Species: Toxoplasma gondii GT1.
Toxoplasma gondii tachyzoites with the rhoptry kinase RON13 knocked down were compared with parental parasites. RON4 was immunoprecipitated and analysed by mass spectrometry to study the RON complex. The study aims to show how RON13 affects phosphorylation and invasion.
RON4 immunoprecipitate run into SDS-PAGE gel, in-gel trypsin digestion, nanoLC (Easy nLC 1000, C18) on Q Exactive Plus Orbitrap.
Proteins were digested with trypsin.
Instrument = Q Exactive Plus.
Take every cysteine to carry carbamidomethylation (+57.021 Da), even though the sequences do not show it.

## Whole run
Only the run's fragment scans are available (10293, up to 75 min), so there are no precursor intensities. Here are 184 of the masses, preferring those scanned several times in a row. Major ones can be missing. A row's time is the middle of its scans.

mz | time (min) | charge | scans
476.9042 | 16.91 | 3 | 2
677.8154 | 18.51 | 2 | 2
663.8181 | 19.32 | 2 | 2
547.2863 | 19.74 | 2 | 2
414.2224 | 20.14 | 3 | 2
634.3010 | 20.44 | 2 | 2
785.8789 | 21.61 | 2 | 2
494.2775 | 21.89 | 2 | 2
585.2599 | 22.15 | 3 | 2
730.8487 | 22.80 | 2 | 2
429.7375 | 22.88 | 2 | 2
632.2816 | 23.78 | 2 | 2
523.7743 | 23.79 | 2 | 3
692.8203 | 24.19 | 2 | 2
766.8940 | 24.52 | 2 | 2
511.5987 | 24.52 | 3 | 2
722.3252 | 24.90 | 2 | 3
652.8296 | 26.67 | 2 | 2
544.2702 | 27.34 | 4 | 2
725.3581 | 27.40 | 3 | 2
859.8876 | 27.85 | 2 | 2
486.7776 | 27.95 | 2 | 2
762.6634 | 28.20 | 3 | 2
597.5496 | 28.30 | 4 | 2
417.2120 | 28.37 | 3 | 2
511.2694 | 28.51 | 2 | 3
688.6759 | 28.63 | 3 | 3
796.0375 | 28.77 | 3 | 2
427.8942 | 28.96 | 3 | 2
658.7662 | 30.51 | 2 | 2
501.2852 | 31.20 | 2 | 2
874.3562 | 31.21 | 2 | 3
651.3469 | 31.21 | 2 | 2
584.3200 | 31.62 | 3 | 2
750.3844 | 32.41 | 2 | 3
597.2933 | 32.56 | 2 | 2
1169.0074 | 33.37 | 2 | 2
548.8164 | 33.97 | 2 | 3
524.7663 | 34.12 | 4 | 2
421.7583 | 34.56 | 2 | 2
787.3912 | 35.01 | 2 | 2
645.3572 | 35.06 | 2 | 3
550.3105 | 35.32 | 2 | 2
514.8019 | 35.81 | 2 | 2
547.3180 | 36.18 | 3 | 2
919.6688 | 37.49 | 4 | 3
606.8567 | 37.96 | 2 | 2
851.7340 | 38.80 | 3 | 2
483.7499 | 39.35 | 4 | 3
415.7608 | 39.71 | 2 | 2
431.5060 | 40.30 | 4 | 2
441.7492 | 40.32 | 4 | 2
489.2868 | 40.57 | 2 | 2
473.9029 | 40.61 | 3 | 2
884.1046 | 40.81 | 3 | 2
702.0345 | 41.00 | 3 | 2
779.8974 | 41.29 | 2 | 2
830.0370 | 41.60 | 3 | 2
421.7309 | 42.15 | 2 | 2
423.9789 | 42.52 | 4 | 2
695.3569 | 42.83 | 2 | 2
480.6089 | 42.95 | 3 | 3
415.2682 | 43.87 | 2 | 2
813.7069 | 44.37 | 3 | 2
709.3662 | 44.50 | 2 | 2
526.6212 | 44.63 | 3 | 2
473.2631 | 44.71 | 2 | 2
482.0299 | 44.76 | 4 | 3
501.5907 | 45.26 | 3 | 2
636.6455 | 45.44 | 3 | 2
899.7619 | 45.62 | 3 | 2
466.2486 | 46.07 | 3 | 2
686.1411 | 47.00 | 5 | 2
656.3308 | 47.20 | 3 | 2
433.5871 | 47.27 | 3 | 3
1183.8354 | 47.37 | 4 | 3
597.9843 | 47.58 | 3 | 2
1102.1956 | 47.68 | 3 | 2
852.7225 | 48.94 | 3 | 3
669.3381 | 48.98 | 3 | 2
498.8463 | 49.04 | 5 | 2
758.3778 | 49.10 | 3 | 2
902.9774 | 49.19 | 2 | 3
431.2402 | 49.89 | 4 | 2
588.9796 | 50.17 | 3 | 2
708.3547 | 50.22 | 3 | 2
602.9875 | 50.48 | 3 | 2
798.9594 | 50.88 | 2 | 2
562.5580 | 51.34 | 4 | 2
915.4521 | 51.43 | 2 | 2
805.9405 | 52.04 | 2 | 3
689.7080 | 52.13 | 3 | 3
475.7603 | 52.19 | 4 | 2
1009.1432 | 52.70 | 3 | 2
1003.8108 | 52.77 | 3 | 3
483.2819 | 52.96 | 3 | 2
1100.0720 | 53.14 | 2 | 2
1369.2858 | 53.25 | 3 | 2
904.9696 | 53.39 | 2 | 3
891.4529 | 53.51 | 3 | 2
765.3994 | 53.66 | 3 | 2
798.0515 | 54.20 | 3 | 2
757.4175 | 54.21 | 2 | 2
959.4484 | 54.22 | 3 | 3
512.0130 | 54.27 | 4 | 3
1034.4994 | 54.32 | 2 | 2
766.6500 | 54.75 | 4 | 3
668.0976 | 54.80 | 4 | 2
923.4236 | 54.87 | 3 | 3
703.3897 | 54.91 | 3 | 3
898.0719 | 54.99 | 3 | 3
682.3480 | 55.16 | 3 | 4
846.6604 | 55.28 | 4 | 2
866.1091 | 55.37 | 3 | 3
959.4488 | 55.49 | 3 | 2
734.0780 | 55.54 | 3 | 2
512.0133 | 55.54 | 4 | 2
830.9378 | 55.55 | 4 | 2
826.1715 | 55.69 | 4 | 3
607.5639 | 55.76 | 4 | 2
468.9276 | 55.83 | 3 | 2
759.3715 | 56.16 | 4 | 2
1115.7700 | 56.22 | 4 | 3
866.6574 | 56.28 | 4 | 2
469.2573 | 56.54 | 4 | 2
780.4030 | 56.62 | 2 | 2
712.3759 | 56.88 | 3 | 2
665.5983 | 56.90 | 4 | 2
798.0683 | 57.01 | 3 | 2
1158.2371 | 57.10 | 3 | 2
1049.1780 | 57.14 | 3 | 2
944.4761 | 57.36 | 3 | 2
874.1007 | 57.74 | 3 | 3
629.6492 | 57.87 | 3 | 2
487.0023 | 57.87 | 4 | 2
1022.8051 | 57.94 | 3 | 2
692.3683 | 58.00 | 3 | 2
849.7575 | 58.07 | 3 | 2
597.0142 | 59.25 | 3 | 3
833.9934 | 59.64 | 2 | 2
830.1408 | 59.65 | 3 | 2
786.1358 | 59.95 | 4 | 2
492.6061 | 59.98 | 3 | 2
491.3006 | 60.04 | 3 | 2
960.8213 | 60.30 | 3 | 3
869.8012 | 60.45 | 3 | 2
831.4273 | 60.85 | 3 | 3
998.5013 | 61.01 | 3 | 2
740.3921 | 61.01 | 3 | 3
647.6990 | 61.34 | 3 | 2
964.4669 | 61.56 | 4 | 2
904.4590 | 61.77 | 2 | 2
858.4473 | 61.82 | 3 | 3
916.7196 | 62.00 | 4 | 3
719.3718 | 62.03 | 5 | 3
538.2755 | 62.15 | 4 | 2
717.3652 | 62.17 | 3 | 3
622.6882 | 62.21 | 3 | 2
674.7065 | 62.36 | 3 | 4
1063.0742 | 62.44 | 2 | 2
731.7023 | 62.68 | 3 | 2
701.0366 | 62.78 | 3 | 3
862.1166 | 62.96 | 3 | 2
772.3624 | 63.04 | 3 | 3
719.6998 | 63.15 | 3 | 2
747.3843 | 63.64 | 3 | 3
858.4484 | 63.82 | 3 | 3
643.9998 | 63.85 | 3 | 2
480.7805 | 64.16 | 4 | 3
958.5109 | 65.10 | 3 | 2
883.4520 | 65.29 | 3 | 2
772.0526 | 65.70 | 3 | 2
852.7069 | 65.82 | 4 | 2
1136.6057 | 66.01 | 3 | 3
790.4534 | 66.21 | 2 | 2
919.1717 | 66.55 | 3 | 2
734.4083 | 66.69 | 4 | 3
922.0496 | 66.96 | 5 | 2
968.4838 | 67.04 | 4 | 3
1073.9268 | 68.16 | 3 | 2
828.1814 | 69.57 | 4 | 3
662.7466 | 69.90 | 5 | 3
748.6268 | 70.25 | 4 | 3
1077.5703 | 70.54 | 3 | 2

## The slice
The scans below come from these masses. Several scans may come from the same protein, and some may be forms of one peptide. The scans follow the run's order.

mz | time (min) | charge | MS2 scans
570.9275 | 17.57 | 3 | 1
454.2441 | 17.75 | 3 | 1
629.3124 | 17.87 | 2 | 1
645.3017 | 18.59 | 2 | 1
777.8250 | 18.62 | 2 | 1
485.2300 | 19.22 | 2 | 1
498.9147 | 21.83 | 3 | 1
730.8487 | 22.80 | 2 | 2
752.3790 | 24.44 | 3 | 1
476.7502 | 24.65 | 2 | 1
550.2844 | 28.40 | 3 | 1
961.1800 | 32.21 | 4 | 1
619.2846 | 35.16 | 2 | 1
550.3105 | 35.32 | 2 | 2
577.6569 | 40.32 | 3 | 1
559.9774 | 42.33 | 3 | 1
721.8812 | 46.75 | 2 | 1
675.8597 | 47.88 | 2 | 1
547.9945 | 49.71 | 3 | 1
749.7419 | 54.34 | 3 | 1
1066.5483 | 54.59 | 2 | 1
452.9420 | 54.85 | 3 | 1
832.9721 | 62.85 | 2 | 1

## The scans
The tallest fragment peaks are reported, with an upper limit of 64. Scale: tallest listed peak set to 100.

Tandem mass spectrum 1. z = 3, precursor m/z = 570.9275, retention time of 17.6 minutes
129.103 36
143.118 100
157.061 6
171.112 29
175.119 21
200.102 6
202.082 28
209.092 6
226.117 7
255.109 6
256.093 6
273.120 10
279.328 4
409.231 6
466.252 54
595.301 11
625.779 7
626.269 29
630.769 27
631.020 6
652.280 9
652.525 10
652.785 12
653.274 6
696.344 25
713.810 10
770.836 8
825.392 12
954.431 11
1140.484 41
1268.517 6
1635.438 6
Peptide: AVNSAQGEEETEGPHR
Estimated confidence: high
Assignments: a2 = 143.118; y4 = 466.252; y10 = 1140.484; y11-NH3²⁺ = 626.269; b2 = 171.112; internal-NS = 202.082; y6 = 696.344; y1 = 175.119; y7 = 825.392; y8 = 954.431; y5 = 595.301; y13²⁺ = 713.810; internal-NSA = 273.120; y14²⁺ = 770.836; y11-H2O²⁺ = 625.779; internal-AQ = 200.102; y3 = 409.231; internal-NSA-H2O = 255.109

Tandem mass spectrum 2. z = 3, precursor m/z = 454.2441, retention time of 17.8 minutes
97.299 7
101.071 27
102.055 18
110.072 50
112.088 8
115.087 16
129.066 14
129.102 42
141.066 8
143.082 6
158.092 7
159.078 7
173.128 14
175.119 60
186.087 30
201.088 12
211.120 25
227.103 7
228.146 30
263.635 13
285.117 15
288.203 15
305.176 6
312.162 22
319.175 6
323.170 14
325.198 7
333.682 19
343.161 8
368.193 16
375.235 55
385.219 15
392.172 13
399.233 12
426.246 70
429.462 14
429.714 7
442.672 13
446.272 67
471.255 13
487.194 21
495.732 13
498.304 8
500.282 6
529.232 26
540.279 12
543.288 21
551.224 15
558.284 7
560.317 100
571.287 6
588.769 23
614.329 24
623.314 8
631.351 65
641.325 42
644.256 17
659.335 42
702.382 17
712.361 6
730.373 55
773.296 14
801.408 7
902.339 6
Peptide: KPSSASTAANASLR
Estimated confidence: high
Assignments: y5 = 560.317; y4 = 446.272; y6 = 631.351; y1 = 175.119; y3 = 375.235; b8 = 730.373; b7-H2O = 641.325; b7 = 659.335; internal-AN = 186.087; y6-NH3 = 614.329; y5-NH3 = 543.288; y7 = 702.382; internal-AA-CO = 115.087; y2 = 288.203; b5 = 471.255; b6-H2O = 540.279; internal-SA-H2O = 141.066; internal-PSSA = 343.161; imm R-NH3 = 112.088; b9 = 801.408; b6 = 558.284; internal-SA = 159.078; y1-NH3 = 158.092; b8-H2O = 712.361; internal-AA = 143.082

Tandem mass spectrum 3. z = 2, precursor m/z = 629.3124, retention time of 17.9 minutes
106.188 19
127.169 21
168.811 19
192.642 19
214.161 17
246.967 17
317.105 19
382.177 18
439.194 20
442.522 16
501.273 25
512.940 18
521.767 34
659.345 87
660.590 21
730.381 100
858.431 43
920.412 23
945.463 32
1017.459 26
Peptide: ASGPSGAASAASPAR
Estimated confidence: fairly high
Assignments: y8 = 730.381; y7 = 659.345; y10 = 858.431; y12²⁺ = 521.767; y11 = 945.463; y5 = 501.273; b6-H2O = 439.194; b5-H2O = 382.177

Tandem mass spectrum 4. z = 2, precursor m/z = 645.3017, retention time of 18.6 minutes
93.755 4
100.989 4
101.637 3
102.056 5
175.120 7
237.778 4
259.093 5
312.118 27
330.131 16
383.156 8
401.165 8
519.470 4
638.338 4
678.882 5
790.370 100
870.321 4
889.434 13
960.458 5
Peptide: EEAAVPSQSSER
Estimated confidence: fairly high
Assignments: y7 = 790.370; b3-H2O = 312.118; b3 = 330.131; y8 = 889.434; b4-H2O = 383.156; b4 = 401.165; y1 = 175.120; a1 = 102.056; b2 = 259.093; y9 = 960.458

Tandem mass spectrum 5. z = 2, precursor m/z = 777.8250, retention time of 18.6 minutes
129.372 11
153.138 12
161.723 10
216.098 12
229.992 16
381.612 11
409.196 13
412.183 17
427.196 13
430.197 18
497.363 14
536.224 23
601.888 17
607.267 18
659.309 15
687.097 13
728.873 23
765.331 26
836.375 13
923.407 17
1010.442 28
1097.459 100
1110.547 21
Peptide: EDGGVSSSASAASNCR
Estimated confidence: fairly high
Assignments: y11 = 1097.459; y10 = 1010.442; y7 = 765.331; y4 = 536.224; y5 = 607.267; y9 = 923.407; y8 = 836.375

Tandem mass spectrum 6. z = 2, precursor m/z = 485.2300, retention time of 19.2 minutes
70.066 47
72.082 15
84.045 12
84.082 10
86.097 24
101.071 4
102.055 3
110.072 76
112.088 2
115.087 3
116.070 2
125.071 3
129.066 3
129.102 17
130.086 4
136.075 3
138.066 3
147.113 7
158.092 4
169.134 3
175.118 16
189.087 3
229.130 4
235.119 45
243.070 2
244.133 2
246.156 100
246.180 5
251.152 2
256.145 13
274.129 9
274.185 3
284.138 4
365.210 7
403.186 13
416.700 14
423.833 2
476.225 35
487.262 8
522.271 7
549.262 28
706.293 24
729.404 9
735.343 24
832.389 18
Peptide: HPWSTDAR
Estimated confidence: high
Assignments: y2 = 246.156; imm H = 110.072; imm P = 70.066; b2 = 235.119; precursor-H2O²⁺ = 476.225; y5 = 549.262; y6 = 735.343; b6-H2O = 706.293; y7 = 832.389; y1 = 175.118; y7²⁺ = 416.700; internal-PW-CO = 256.145; b3-H2O = 403.186; y2-NH3 = 229.130; y1-NH3 = 158.092; internal-PW = 284.138; internal-ST = 189.087; imm R-NH3 = 112.088

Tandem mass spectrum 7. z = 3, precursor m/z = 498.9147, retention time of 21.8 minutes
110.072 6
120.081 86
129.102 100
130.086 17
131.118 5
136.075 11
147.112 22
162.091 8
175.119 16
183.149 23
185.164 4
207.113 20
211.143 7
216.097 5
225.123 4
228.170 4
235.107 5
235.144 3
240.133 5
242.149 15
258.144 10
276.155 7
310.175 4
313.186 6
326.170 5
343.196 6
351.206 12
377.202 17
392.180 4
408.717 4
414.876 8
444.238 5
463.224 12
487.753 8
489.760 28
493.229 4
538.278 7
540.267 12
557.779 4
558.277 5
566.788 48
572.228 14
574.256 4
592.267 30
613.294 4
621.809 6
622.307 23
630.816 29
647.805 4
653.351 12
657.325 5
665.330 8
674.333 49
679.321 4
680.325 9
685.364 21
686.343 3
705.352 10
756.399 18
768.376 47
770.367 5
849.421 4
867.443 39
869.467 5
Peptide: FSQGTSADREIQR
Estimated confidence: high
Assignments: imm F = 120.081; y12²⁺ = 674.333; y10²⁺ = 566.788; y11²⁺ = 630.816; y11-NH3²⁺ = 622.307; a2 = 207.113; y1 = 175.119; y5²⁺ = 351.206; y8²⁺ = 487.753; y12-H2O²⁺ = 665.330; y9²⁺ = 538.278; y11-H2O²⁺ = 621.809; b2 = 235.107; y7²⁺ = 444.238; y10-NH3²⁺ = 558.277; y10-H2O²⁺ = 557.779; y6²⁺ = 408.717

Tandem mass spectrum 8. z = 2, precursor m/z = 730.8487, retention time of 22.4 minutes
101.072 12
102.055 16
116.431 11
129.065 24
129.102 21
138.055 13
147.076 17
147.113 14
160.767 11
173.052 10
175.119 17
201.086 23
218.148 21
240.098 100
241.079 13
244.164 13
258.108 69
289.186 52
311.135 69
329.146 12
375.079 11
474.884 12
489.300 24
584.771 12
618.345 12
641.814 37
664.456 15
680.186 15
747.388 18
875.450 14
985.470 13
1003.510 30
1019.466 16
Peptide: EQAEQQEESLAAK
Estimated confidence: high
Assignments: b2-H2O = 240.098; b3-H2O = 311.135; b2 = 258.108; y3 = 289.186; y9 = 1003.510; y5 = 489.300; internal-AE = 201.086; y2 = 218.148; y1-H2O = 129.102; y7 = 747.388; a1 = 102.055; y1 = 147.113; y8 = 875.450; b2-NH3 = 241.079; y6 = 618.345; b3 = 329.146; imm Q = 101.072

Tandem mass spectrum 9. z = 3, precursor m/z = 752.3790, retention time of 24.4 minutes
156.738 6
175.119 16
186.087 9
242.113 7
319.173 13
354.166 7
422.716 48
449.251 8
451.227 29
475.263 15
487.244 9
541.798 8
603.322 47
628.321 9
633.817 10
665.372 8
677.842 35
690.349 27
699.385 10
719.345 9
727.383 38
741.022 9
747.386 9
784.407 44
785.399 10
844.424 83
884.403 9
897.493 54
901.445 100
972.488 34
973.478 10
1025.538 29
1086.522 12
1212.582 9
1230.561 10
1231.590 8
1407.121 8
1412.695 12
Peptide: RTQQGGVGLQGSNAGPGSGAGVGSR
Estimated confidence: high
Assignments: y11 = 901.445; y10 = 844.424; b9 = 897.493; y10²⁺ = 422.716; y7 = 603.322; b8 = 784.407; b7 = 727.383; b14²⁺ = 677.842; y12 = 972.488; y11²⁺ = 451.227; b10 = 1025.538; y8 = 690.349; y1 = 175.119; y5 = 475.263; y3 = 319.173; y13 = 1086.522; y15 = 1230.561; a7 = 699.385; b13-NH3²⁺ = 633.817; internal-QG = 186.087; y9 = 747.386; b6 = 628.321; y15-H2O = 1212.582; b9²⁺ = 449.251; b11²⁺ = 541.798; internal-PGS = 242.113

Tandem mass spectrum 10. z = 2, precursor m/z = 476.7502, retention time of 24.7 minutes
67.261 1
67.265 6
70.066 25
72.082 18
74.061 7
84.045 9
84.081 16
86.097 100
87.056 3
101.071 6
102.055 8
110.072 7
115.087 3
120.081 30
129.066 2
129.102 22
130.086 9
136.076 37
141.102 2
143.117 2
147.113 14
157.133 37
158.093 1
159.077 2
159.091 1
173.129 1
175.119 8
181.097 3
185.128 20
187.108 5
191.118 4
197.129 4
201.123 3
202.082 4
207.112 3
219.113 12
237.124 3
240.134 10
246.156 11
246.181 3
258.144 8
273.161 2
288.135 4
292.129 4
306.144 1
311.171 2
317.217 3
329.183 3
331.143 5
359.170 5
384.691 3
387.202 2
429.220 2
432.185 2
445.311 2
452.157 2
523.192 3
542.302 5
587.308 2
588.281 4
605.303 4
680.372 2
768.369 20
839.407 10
Peptide: LAYQCAVK
Estimated confidence: high
Assignments: imm L/I = 86.097; a2 = 157.133; imm Y = 136.076; y1-H2O = 129.102; b2 = 185.128; y6 = 768.369; imm V = 72.082; imm K-NH3 = 84.081; y1 = 147.113; y7 = 839.407; imm Q-NH3 = 84.045; y1-NH3 = 130.086; imm Q = 101.071; internal-CAV = 331.143; y5 = 605.303; internal-YQ = 292.129; y5-NH3 = 588.281; y6²⁺ = 384.691; y3 = 317.217; y2 = 246.181; internal-YQC = 452.157

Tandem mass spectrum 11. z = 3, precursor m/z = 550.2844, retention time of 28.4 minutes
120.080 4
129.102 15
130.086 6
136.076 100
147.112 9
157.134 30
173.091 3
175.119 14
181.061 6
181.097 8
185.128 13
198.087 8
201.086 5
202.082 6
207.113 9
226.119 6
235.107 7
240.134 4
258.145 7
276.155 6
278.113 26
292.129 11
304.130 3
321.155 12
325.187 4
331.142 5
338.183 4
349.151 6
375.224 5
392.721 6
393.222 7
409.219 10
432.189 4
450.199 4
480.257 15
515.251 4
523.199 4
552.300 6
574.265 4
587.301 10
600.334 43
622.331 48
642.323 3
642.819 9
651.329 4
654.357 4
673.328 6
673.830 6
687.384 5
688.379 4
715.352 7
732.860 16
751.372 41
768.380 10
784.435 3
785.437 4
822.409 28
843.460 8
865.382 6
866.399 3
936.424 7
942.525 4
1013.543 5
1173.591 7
Against scan 10, this peptide measures about 696.35 Da heavier. Shared peaks include scan 10's b2 and y1. Shifted by that mass, divided by the ion's charge: scan 10's y2 to 942.525 (y8 here), y6²⁺ to 732.860 (y12²⁺ here).
Peptide: LAYQCAVKDPQVEK
Estimated confidence: high
Assignments: imm Y = 136.076; y5 = 600.334; a2 = 157.134; y12²⁺ = 732.860; y1-H2O = 129.102; b2 = 185.128; internal-YQ = 292.129; y13²⁺ = 768.380; y10²⁺ = 587.301; internal-AY-CO = 207.113; y1 = 147.112; y11-NH3²⁺ = 642.819; y7 = 843.460; y2-H2O = 258.145; internal-AY = 235.107; y10 = 1173.591; y2 = 276.155; y1-NH3 = 130.086; internal-PQ = 226.119; y3 = 375.224; internal-CAV = 331.142; internal-PQV = 325.187; y8 = 942.525; internal-AYQC = 523.199; y11²⁺ = 651.329; y11-H2O²⁺ = 642.323

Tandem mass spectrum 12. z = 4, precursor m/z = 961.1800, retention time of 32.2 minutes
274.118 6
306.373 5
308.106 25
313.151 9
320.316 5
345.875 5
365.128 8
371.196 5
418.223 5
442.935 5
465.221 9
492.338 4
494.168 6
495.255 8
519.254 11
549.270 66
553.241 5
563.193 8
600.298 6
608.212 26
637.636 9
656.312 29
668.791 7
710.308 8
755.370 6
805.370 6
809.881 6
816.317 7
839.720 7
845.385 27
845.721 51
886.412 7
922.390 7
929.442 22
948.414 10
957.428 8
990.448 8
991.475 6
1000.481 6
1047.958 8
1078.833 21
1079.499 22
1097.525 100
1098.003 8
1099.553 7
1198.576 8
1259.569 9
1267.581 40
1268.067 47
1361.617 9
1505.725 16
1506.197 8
Peptide: FCGENPQSSLSTPQDVDAHGQSTEATPASSVHASGER
Estimated confidence: fairly high
Assignments: y11 = 1097.525; y11²⁺ = 549.270; y25³⁺ M+1 = 845.721; y25²⁺ = 1267.581; y6 = 656.312; y25³⁺ = 845.385; b5 = 608.212; b2 = 308.106; y9 = 929.442; y32³⁺ = 1078.833; y5 = 519.254; y27²⁺ = 1361.617; y9²⁺ = 465.221; internal-PQS = 313.151; y12 = 1198.576; y21²⁺ = 1047.958; b3 = 365.128; y20²⁺ = 990.448; y18²⁺ = 886.412; internal-PQSSLS = 600.298; b4 = 494.168; y7 = 755.370; y10 = 1000.481

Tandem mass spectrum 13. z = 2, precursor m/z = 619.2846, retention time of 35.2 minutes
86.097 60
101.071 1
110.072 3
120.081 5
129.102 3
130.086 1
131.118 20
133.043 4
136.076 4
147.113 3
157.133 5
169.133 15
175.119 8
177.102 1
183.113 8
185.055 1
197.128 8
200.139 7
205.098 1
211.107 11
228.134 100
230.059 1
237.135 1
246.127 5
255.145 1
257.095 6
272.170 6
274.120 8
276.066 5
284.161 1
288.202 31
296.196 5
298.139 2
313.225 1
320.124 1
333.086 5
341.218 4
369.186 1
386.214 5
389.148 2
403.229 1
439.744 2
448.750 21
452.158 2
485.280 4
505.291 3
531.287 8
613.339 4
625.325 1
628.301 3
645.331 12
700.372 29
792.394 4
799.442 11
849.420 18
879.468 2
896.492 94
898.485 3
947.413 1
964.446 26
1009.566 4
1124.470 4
Peptide: LCDGFNGADLR
Estimated confidence: high
Assignments: imm L/I = 86.097; y2 = 288.202; y9 = 964.446; y8 = 849.420; y6 = 645.331; y1 = 175.119; y5 = 531.287; b2 = 274.120; a2 = 246.127; internal-CDG = 333.086; imm F = 120.081; y10 = 1124.470; y7 = 792.394; imm C(cam) = 133.043; y6-NH3 = 628.301; b3 = 389.148; internal-DGF = 320.124; y3 = 403.229; y9-NH3 = 947.413

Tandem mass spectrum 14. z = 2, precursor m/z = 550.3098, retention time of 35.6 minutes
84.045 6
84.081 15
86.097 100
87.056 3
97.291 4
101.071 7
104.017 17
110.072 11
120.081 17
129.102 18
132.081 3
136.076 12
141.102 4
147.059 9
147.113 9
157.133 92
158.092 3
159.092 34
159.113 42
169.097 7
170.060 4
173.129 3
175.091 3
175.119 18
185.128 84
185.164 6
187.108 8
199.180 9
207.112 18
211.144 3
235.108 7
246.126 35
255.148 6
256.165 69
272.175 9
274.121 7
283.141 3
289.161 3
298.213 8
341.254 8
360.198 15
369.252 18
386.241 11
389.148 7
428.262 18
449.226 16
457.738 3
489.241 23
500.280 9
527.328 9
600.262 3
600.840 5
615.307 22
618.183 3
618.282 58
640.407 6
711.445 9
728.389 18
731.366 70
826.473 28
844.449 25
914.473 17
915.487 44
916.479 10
Peptide: AIALIEEANR
Estimated confidence: high
Assignments: imm L/I = 86.097; a2 = 157.133; b2 = 185.128; y6 = 731.366; b3 = 256.165; y5 = 618.282; y8 = 915.487; y7 = 844.449; y4 = 489.241; b4 = 369.252; y1 = 175.119; y3 = 360.198; internal-IAL = 298.213; a4 = 341.254; imm E-H2O = 84.045; y1-NH3 = 158.092; imm N = 87.056; y2 = 289.161
Likely also present: SVWLDNPAAK/2 at m/z 550.79, with y1 = 147.113; b2 = 187.108; y4 = 386.241; y5 = 500.280; y6 = 615.307; y7 = 728.389; y8 = 914.473

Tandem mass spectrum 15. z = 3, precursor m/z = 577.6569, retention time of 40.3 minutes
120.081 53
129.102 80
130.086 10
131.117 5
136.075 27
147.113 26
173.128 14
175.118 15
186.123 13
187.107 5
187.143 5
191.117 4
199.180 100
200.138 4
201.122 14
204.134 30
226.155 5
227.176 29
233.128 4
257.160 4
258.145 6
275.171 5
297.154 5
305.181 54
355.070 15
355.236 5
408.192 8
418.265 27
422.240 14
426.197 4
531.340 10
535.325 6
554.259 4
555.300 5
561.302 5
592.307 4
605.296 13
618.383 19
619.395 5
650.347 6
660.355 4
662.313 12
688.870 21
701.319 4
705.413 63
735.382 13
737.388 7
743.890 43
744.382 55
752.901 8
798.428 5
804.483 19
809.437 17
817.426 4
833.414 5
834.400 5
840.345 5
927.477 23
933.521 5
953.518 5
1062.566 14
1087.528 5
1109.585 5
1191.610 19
Peptide: ILQGKEEEVSSLLTGK
Estimated confidence: high
Assignments: a2 = 199.180; y1-H2O = 129.102; y7 = 705.413; y14-NH3²⁺ = 744.382; y3 = 305.181; y14-H2O²⁺ = 743.890; y2 = 204.134; b2 = 227.176; y4 = 418.265; y1 = 147.113; b8 = 927.477; y13²⁺ = 688.870; y8 = 804.483; y6 = 618.383; y11 = 1191.610; y15²⁺ = 809.437; y4-NH3²⁺ = 201.122; y10 = 1062.566; y2-H2O = 186.123; y1-NH3 = 130.086; y14²⁺ = 752.901; internal-KE = 258.145; b3 = 355.236; y9 = 933.521; y2-NH3 = 187.107; b7 = 798.428; y12²⁺ = 660.355

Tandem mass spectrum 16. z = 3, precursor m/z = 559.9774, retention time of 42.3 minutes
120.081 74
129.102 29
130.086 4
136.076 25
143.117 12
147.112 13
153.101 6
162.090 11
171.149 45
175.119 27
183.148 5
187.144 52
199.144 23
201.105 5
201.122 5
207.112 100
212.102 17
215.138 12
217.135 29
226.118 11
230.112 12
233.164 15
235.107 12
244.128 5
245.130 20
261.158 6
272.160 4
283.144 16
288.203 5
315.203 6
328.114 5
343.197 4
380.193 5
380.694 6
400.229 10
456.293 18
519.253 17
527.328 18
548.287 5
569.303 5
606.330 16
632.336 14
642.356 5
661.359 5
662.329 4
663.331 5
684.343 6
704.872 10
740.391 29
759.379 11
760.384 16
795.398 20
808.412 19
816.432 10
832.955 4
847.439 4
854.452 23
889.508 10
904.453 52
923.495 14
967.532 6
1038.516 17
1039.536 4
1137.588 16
Peptide: VVASAIVDKYIGESAR
Estimated confidence: high
Assignments: a2 = 171.149; y14²⁺ = 740.391; y1 = 175.119; imm Y = 136.076; b2 = 199.144; y7 = 795.398; y5 = 519.253; internal-ASA-H2O = 212.102; y9 = 1038.516; y10 = 1137.588; y8 = 923.495; y6 = 632.336; internal-ASA = 230.112; y13²⁺ = 704.872; y12²⁺ = 661.359; y10²⁺ = 569.303; internal-VDK = 343.197; internal-SAI = 272.160

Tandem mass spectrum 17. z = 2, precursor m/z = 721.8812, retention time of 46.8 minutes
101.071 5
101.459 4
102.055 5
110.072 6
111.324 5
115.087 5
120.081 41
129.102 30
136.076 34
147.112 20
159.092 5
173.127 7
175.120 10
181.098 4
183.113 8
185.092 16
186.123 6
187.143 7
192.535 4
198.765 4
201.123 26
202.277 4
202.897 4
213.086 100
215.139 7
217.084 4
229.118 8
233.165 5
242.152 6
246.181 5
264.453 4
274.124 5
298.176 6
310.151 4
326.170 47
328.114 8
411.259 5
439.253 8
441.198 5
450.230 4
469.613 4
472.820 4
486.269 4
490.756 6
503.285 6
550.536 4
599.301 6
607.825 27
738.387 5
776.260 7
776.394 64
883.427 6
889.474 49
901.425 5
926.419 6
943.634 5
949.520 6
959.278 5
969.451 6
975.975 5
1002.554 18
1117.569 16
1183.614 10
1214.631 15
Peptide: IDPDILCLQEVK
Estimated confidence: high
Assignments: y6 = 776.394; y7 = 889.474; b3 = 326.170; y1-H2O = 129.102; y10²⁺ = 607.825; a2 = 201.123; y1 = 147.112; y8 = 1002.554; y10 = 1214.631; b2 = 229.118; internal-DPD = 328.114; internal-PDIL = 439.253; a3 = 298.176; y4 = 503.285; y2 = 246.181; imm Q = 101.071; imm E = 102.055; b4 = 441.198

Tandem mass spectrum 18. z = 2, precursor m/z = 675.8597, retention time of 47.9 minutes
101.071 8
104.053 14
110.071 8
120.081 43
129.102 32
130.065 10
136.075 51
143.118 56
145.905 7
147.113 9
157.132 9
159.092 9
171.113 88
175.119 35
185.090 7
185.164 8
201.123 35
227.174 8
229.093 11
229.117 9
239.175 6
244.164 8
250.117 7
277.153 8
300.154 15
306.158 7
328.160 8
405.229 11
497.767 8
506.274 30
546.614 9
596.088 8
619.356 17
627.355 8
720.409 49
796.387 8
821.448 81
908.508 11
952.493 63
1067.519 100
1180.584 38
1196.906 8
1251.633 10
Peptide: VALDMTTLTVMR
Estimated confidence: high
Assignments: y9 = 1067.519; b2 = 171.113; y7 = 821.448; y8 = 952.493; a2 = 143.118; y6 = 720.409; y10 = 1180.584; y1 = 175.119; internal-TV = 201.123; y4 = 506.274; y5 = 619.356; internal-ALD = 300.154; imm M = 104.053; y3 = 405.229; y11 = 1251.633; internal-LD = 229.117; y2 = 306.158

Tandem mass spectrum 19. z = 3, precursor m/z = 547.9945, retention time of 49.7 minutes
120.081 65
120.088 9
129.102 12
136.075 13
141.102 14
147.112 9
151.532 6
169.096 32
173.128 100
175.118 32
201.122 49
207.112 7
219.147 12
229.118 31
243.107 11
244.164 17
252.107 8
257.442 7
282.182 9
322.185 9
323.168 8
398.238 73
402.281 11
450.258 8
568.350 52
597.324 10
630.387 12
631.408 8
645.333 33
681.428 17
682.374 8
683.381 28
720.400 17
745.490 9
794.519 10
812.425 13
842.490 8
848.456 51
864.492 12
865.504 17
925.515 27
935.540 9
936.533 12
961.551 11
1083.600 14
Peptide: VELAHVAQLIGLPGPK
Estimated confidence: high
Assignments: y4 = 398.238; y6 = 568.350; b8 = 848.456; a2 = 201.122; b2 = 229.118; y7 = 681.428; b7 = 720.400; y2 = 244.164; y1-H2O = 129.102; b9 = 961.551; y8 = 794.519; internal-LAH = 322.185; y1 = 147.112

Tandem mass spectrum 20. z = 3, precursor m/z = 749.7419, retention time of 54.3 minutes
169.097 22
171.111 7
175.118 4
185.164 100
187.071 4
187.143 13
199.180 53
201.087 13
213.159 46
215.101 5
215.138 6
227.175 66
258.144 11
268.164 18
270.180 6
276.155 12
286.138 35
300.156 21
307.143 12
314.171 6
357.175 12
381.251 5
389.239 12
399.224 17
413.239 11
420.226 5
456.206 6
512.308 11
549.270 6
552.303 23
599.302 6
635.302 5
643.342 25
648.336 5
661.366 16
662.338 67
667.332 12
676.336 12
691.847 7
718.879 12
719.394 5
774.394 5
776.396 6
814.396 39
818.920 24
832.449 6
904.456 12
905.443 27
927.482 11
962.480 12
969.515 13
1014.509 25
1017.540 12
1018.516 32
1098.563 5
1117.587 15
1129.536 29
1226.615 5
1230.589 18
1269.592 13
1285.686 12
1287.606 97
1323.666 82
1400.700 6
Peptide: ILVDAVAELPGAEHALVELCK
Estimated confidence: high
Assignments: y12 = 1323.666; y12²⁺ = 662.338; b2 = 227.175; a2 = 199.180; internal-VDA = 286.138; y15²⁺ = 818.920; internal-VAE = 300.156; internal-LPG = 268.164; internal-LVDA = 399.224; y8 = 969.515; y2 = 307.143; internal-DAVA = 357.175; y13²⁺ = 718.879; b5 = 512.308; internal-VAEL = 413.239; y4 = 549.270; internal-AEL = 314.171; y7 = 832.449; y3 = 420.226; y11 = 1226.615; y5 = 648.336; y14-H2O²⁺ = 774.394; y9 = 1098.563
Likely also present: VLGTDSLFDYLEK/2 at m/z 750.38, with b2 = 213.159; b3 = 270.180; y2 = 276.155; y3 = 389.239; y4 = 552.303; y5 = 667.332; y6 = 814.396; y7 = 927.482; y8 = 1014.509; y9 = 1129.536; y10 = 1230.589; y11 = 1287.606

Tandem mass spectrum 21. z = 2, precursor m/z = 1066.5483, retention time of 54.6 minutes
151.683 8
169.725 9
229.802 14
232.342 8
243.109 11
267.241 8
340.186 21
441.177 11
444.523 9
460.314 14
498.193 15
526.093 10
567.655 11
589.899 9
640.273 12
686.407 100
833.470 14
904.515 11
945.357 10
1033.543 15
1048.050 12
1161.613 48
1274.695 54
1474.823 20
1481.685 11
Peptide: EGGQSGAASILGAEAFPELLSK
Estimated confidence: fairly high
Assignments: y6 = 686.407; y12 = 1274.695; y11 = 1161.613; internal-PEL = 340.186; y14 = 1474.823; b6-H2O = 498.193; y9 = 1033.543; y7 = 833.470; y4 = 460.314; b8-H2O = 640.273; y8 = 904.515; b5-H2O = 441.177; internal-GGQ = 243.109

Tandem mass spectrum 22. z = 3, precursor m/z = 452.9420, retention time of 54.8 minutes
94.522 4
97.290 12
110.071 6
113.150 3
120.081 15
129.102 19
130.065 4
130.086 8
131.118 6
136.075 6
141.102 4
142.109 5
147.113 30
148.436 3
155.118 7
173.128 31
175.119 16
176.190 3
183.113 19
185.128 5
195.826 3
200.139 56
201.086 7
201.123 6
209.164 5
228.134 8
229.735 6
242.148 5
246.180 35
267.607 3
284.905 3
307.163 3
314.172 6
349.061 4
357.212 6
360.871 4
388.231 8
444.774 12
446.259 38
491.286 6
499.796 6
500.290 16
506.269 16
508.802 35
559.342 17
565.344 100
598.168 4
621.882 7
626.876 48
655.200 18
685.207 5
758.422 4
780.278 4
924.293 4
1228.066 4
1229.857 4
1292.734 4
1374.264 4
Peptide: NLLQLLRPFSR
Estimated confidence: high
Assignments: y9²⁺ = 565.344; a2 = 200.139; y8²⁺ = 508.802; y1 = 175.119; y8-NH3²⁺ = 500.290; y4 = 506.269; imm F = 120.081; y7²⁺ = 444.774; b2 = 228.134; y6²⁺ = 388.231; y10²⁺ = 621.882; y8-H2O²⁺ = 499.796; internal-LQ = 242.148; y6-NH3 = 758.422

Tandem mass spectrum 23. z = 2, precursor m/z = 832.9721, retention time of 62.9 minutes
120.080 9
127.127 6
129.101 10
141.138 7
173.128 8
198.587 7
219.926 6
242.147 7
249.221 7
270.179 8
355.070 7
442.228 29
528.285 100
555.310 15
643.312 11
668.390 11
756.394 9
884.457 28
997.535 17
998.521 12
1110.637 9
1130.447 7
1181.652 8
Peptide: DALAALLLQLDPQQR
Estimated confidence: high
Assignments: y4 = 528.285; b5 = 442.228; y7 = 884.457; y8 = 997.535; b6 = 555.310; y5 = 643.312; b7 = 668.390; y6 = 756.394; internal-LQ = 242.147

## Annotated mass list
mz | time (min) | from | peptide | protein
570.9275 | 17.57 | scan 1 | AVNSAQGEEETEGPHR | DNA-(apurinic or apyrimidinic site) endonuclease (S7UKX1)
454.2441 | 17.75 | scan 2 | KPSSASTAANASLR | RSC6/BAF60A-like with A SWIB domain, related protein (S7V1Q1)
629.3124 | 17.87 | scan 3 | ASGPSGAASAASPAR | Fms-interacting protein (S7V2J9)
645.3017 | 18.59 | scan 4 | EEAAVPSQSSER | Fms-interacting protein (S7V2J9)
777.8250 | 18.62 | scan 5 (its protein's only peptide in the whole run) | EDGGVSSSASAASNCR | Sugar phosphate transporter domain-containing protein (S7UHQ6) (rests on one peptide)
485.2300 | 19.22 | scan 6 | HPWSTDAR | Uncharacterized protein (A0A125YL08)
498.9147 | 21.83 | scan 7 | FSQGTSADREIQR | 26S proteasome regulatory subunit (A0A125YUA9)
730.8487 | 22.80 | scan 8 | EQAEQQEESLAAK | Fms-interacting protein (S7V2J9)
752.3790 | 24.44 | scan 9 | RTQQGGVGLQGSNAGPGSGAGVGSR | AP2 domain transcription factor AP2X-7 (S7UQH1)
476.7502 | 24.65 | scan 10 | LAYQCAVK | PCI domain-containing protein (A0A125YTC9)
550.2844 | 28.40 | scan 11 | LAYQCAVKDPQVEK | PCI domain-containing protein (A0A125YTC9)
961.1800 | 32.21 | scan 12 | FCGENPQSSLSTPQDVDAHGQSTEATPASSVHASGER | AP2 domain transcription factor AP2X-7 (S7UQH1)
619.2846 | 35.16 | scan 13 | LCDGFNGADLR | 26S proteasome regulatory subunit (A0A125YUA9)
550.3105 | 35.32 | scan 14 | AIALIEEANR | PCI domain-containing protein (A0A125YTC9)
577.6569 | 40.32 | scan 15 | ILQGKEEEVSSLLTGK | PCI domain-containing protein (A0A125YTC9)
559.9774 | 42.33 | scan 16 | VVASAIVDKYIGESAR | 26S proteasome regulatory subunit (A0A125YUA9)
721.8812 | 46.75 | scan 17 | IDPDILCLQEVK | DNA-(apurinic or apyrimidinic site) endonuclease (S7UKX1)
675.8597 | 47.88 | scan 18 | VALDMTTLTVMR | 26S proteasome regulatory subunit (A0A125YUA9)
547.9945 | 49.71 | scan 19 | VELAHVAQLIGLPGPK | PCI domain-containing protein (A0A125YTC9)
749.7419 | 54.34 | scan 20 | ILVDAVAELPGAEHALVELCK | PCI domain-containing protein (A0A125YTC9)
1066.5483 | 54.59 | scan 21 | EGGQSGAASILGAEAFPELLSK | Uncharacterized protein (A0A125YL08)
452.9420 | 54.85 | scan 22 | NLLQLLRPFSR | PCI domain-containing protein (A0A125YTC9)
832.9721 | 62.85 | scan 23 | DALAALLLQLDPQQR | AP2 domain transcription factor AP2X-7 (S7UQH1)

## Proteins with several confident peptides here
- Scans 1 and 17: 2 peptides of DNA-(apurinic or apyrimidinic site) endonuclease (TGGT1_216600, S7UKX1). These scans cover residues 109-124 and 231-242 of its 616 residues.
- Scans 3, 4 and 8: 3 peptides of Fms-interacting protein (TGGT1_229750, S7V2J9). These scans cover residues 95-109, 762-774 and 948-959 of its 1358 residues.
- Scans 6 and 21: 2 peptides of Uncharacterized protein (TGGT1_223040, A0A125YL08). These scans cover residues 6-27 and 75-82 of its 239 residues.
- Scans 7, 13, 16 and 18: 4 peptides of 26S proteasome regulatory subunit (TGGT1_228210, A0A125YUA9). These scans cover residues 108-119, 208-223, 253-265 and 344-354 of its 398 residues.
- Scans 9, 12 and 23: 3 peptides of AP2 domain transcription factor AP2X-7 (TGGT1_214840, S7UQH1). These scans cover residues 316-352, 1269-1293 and 1658-1672 of its 1869 residues.
- Scans 10, 11, 14, 15, 19, 20 and 22: 7 peptides of PCI domain-containing protein (TGGT1_227960, A0A125YTC9). These scans cover residues 47-70, 130-150, 324-339 and 418-444 of its 506 residues.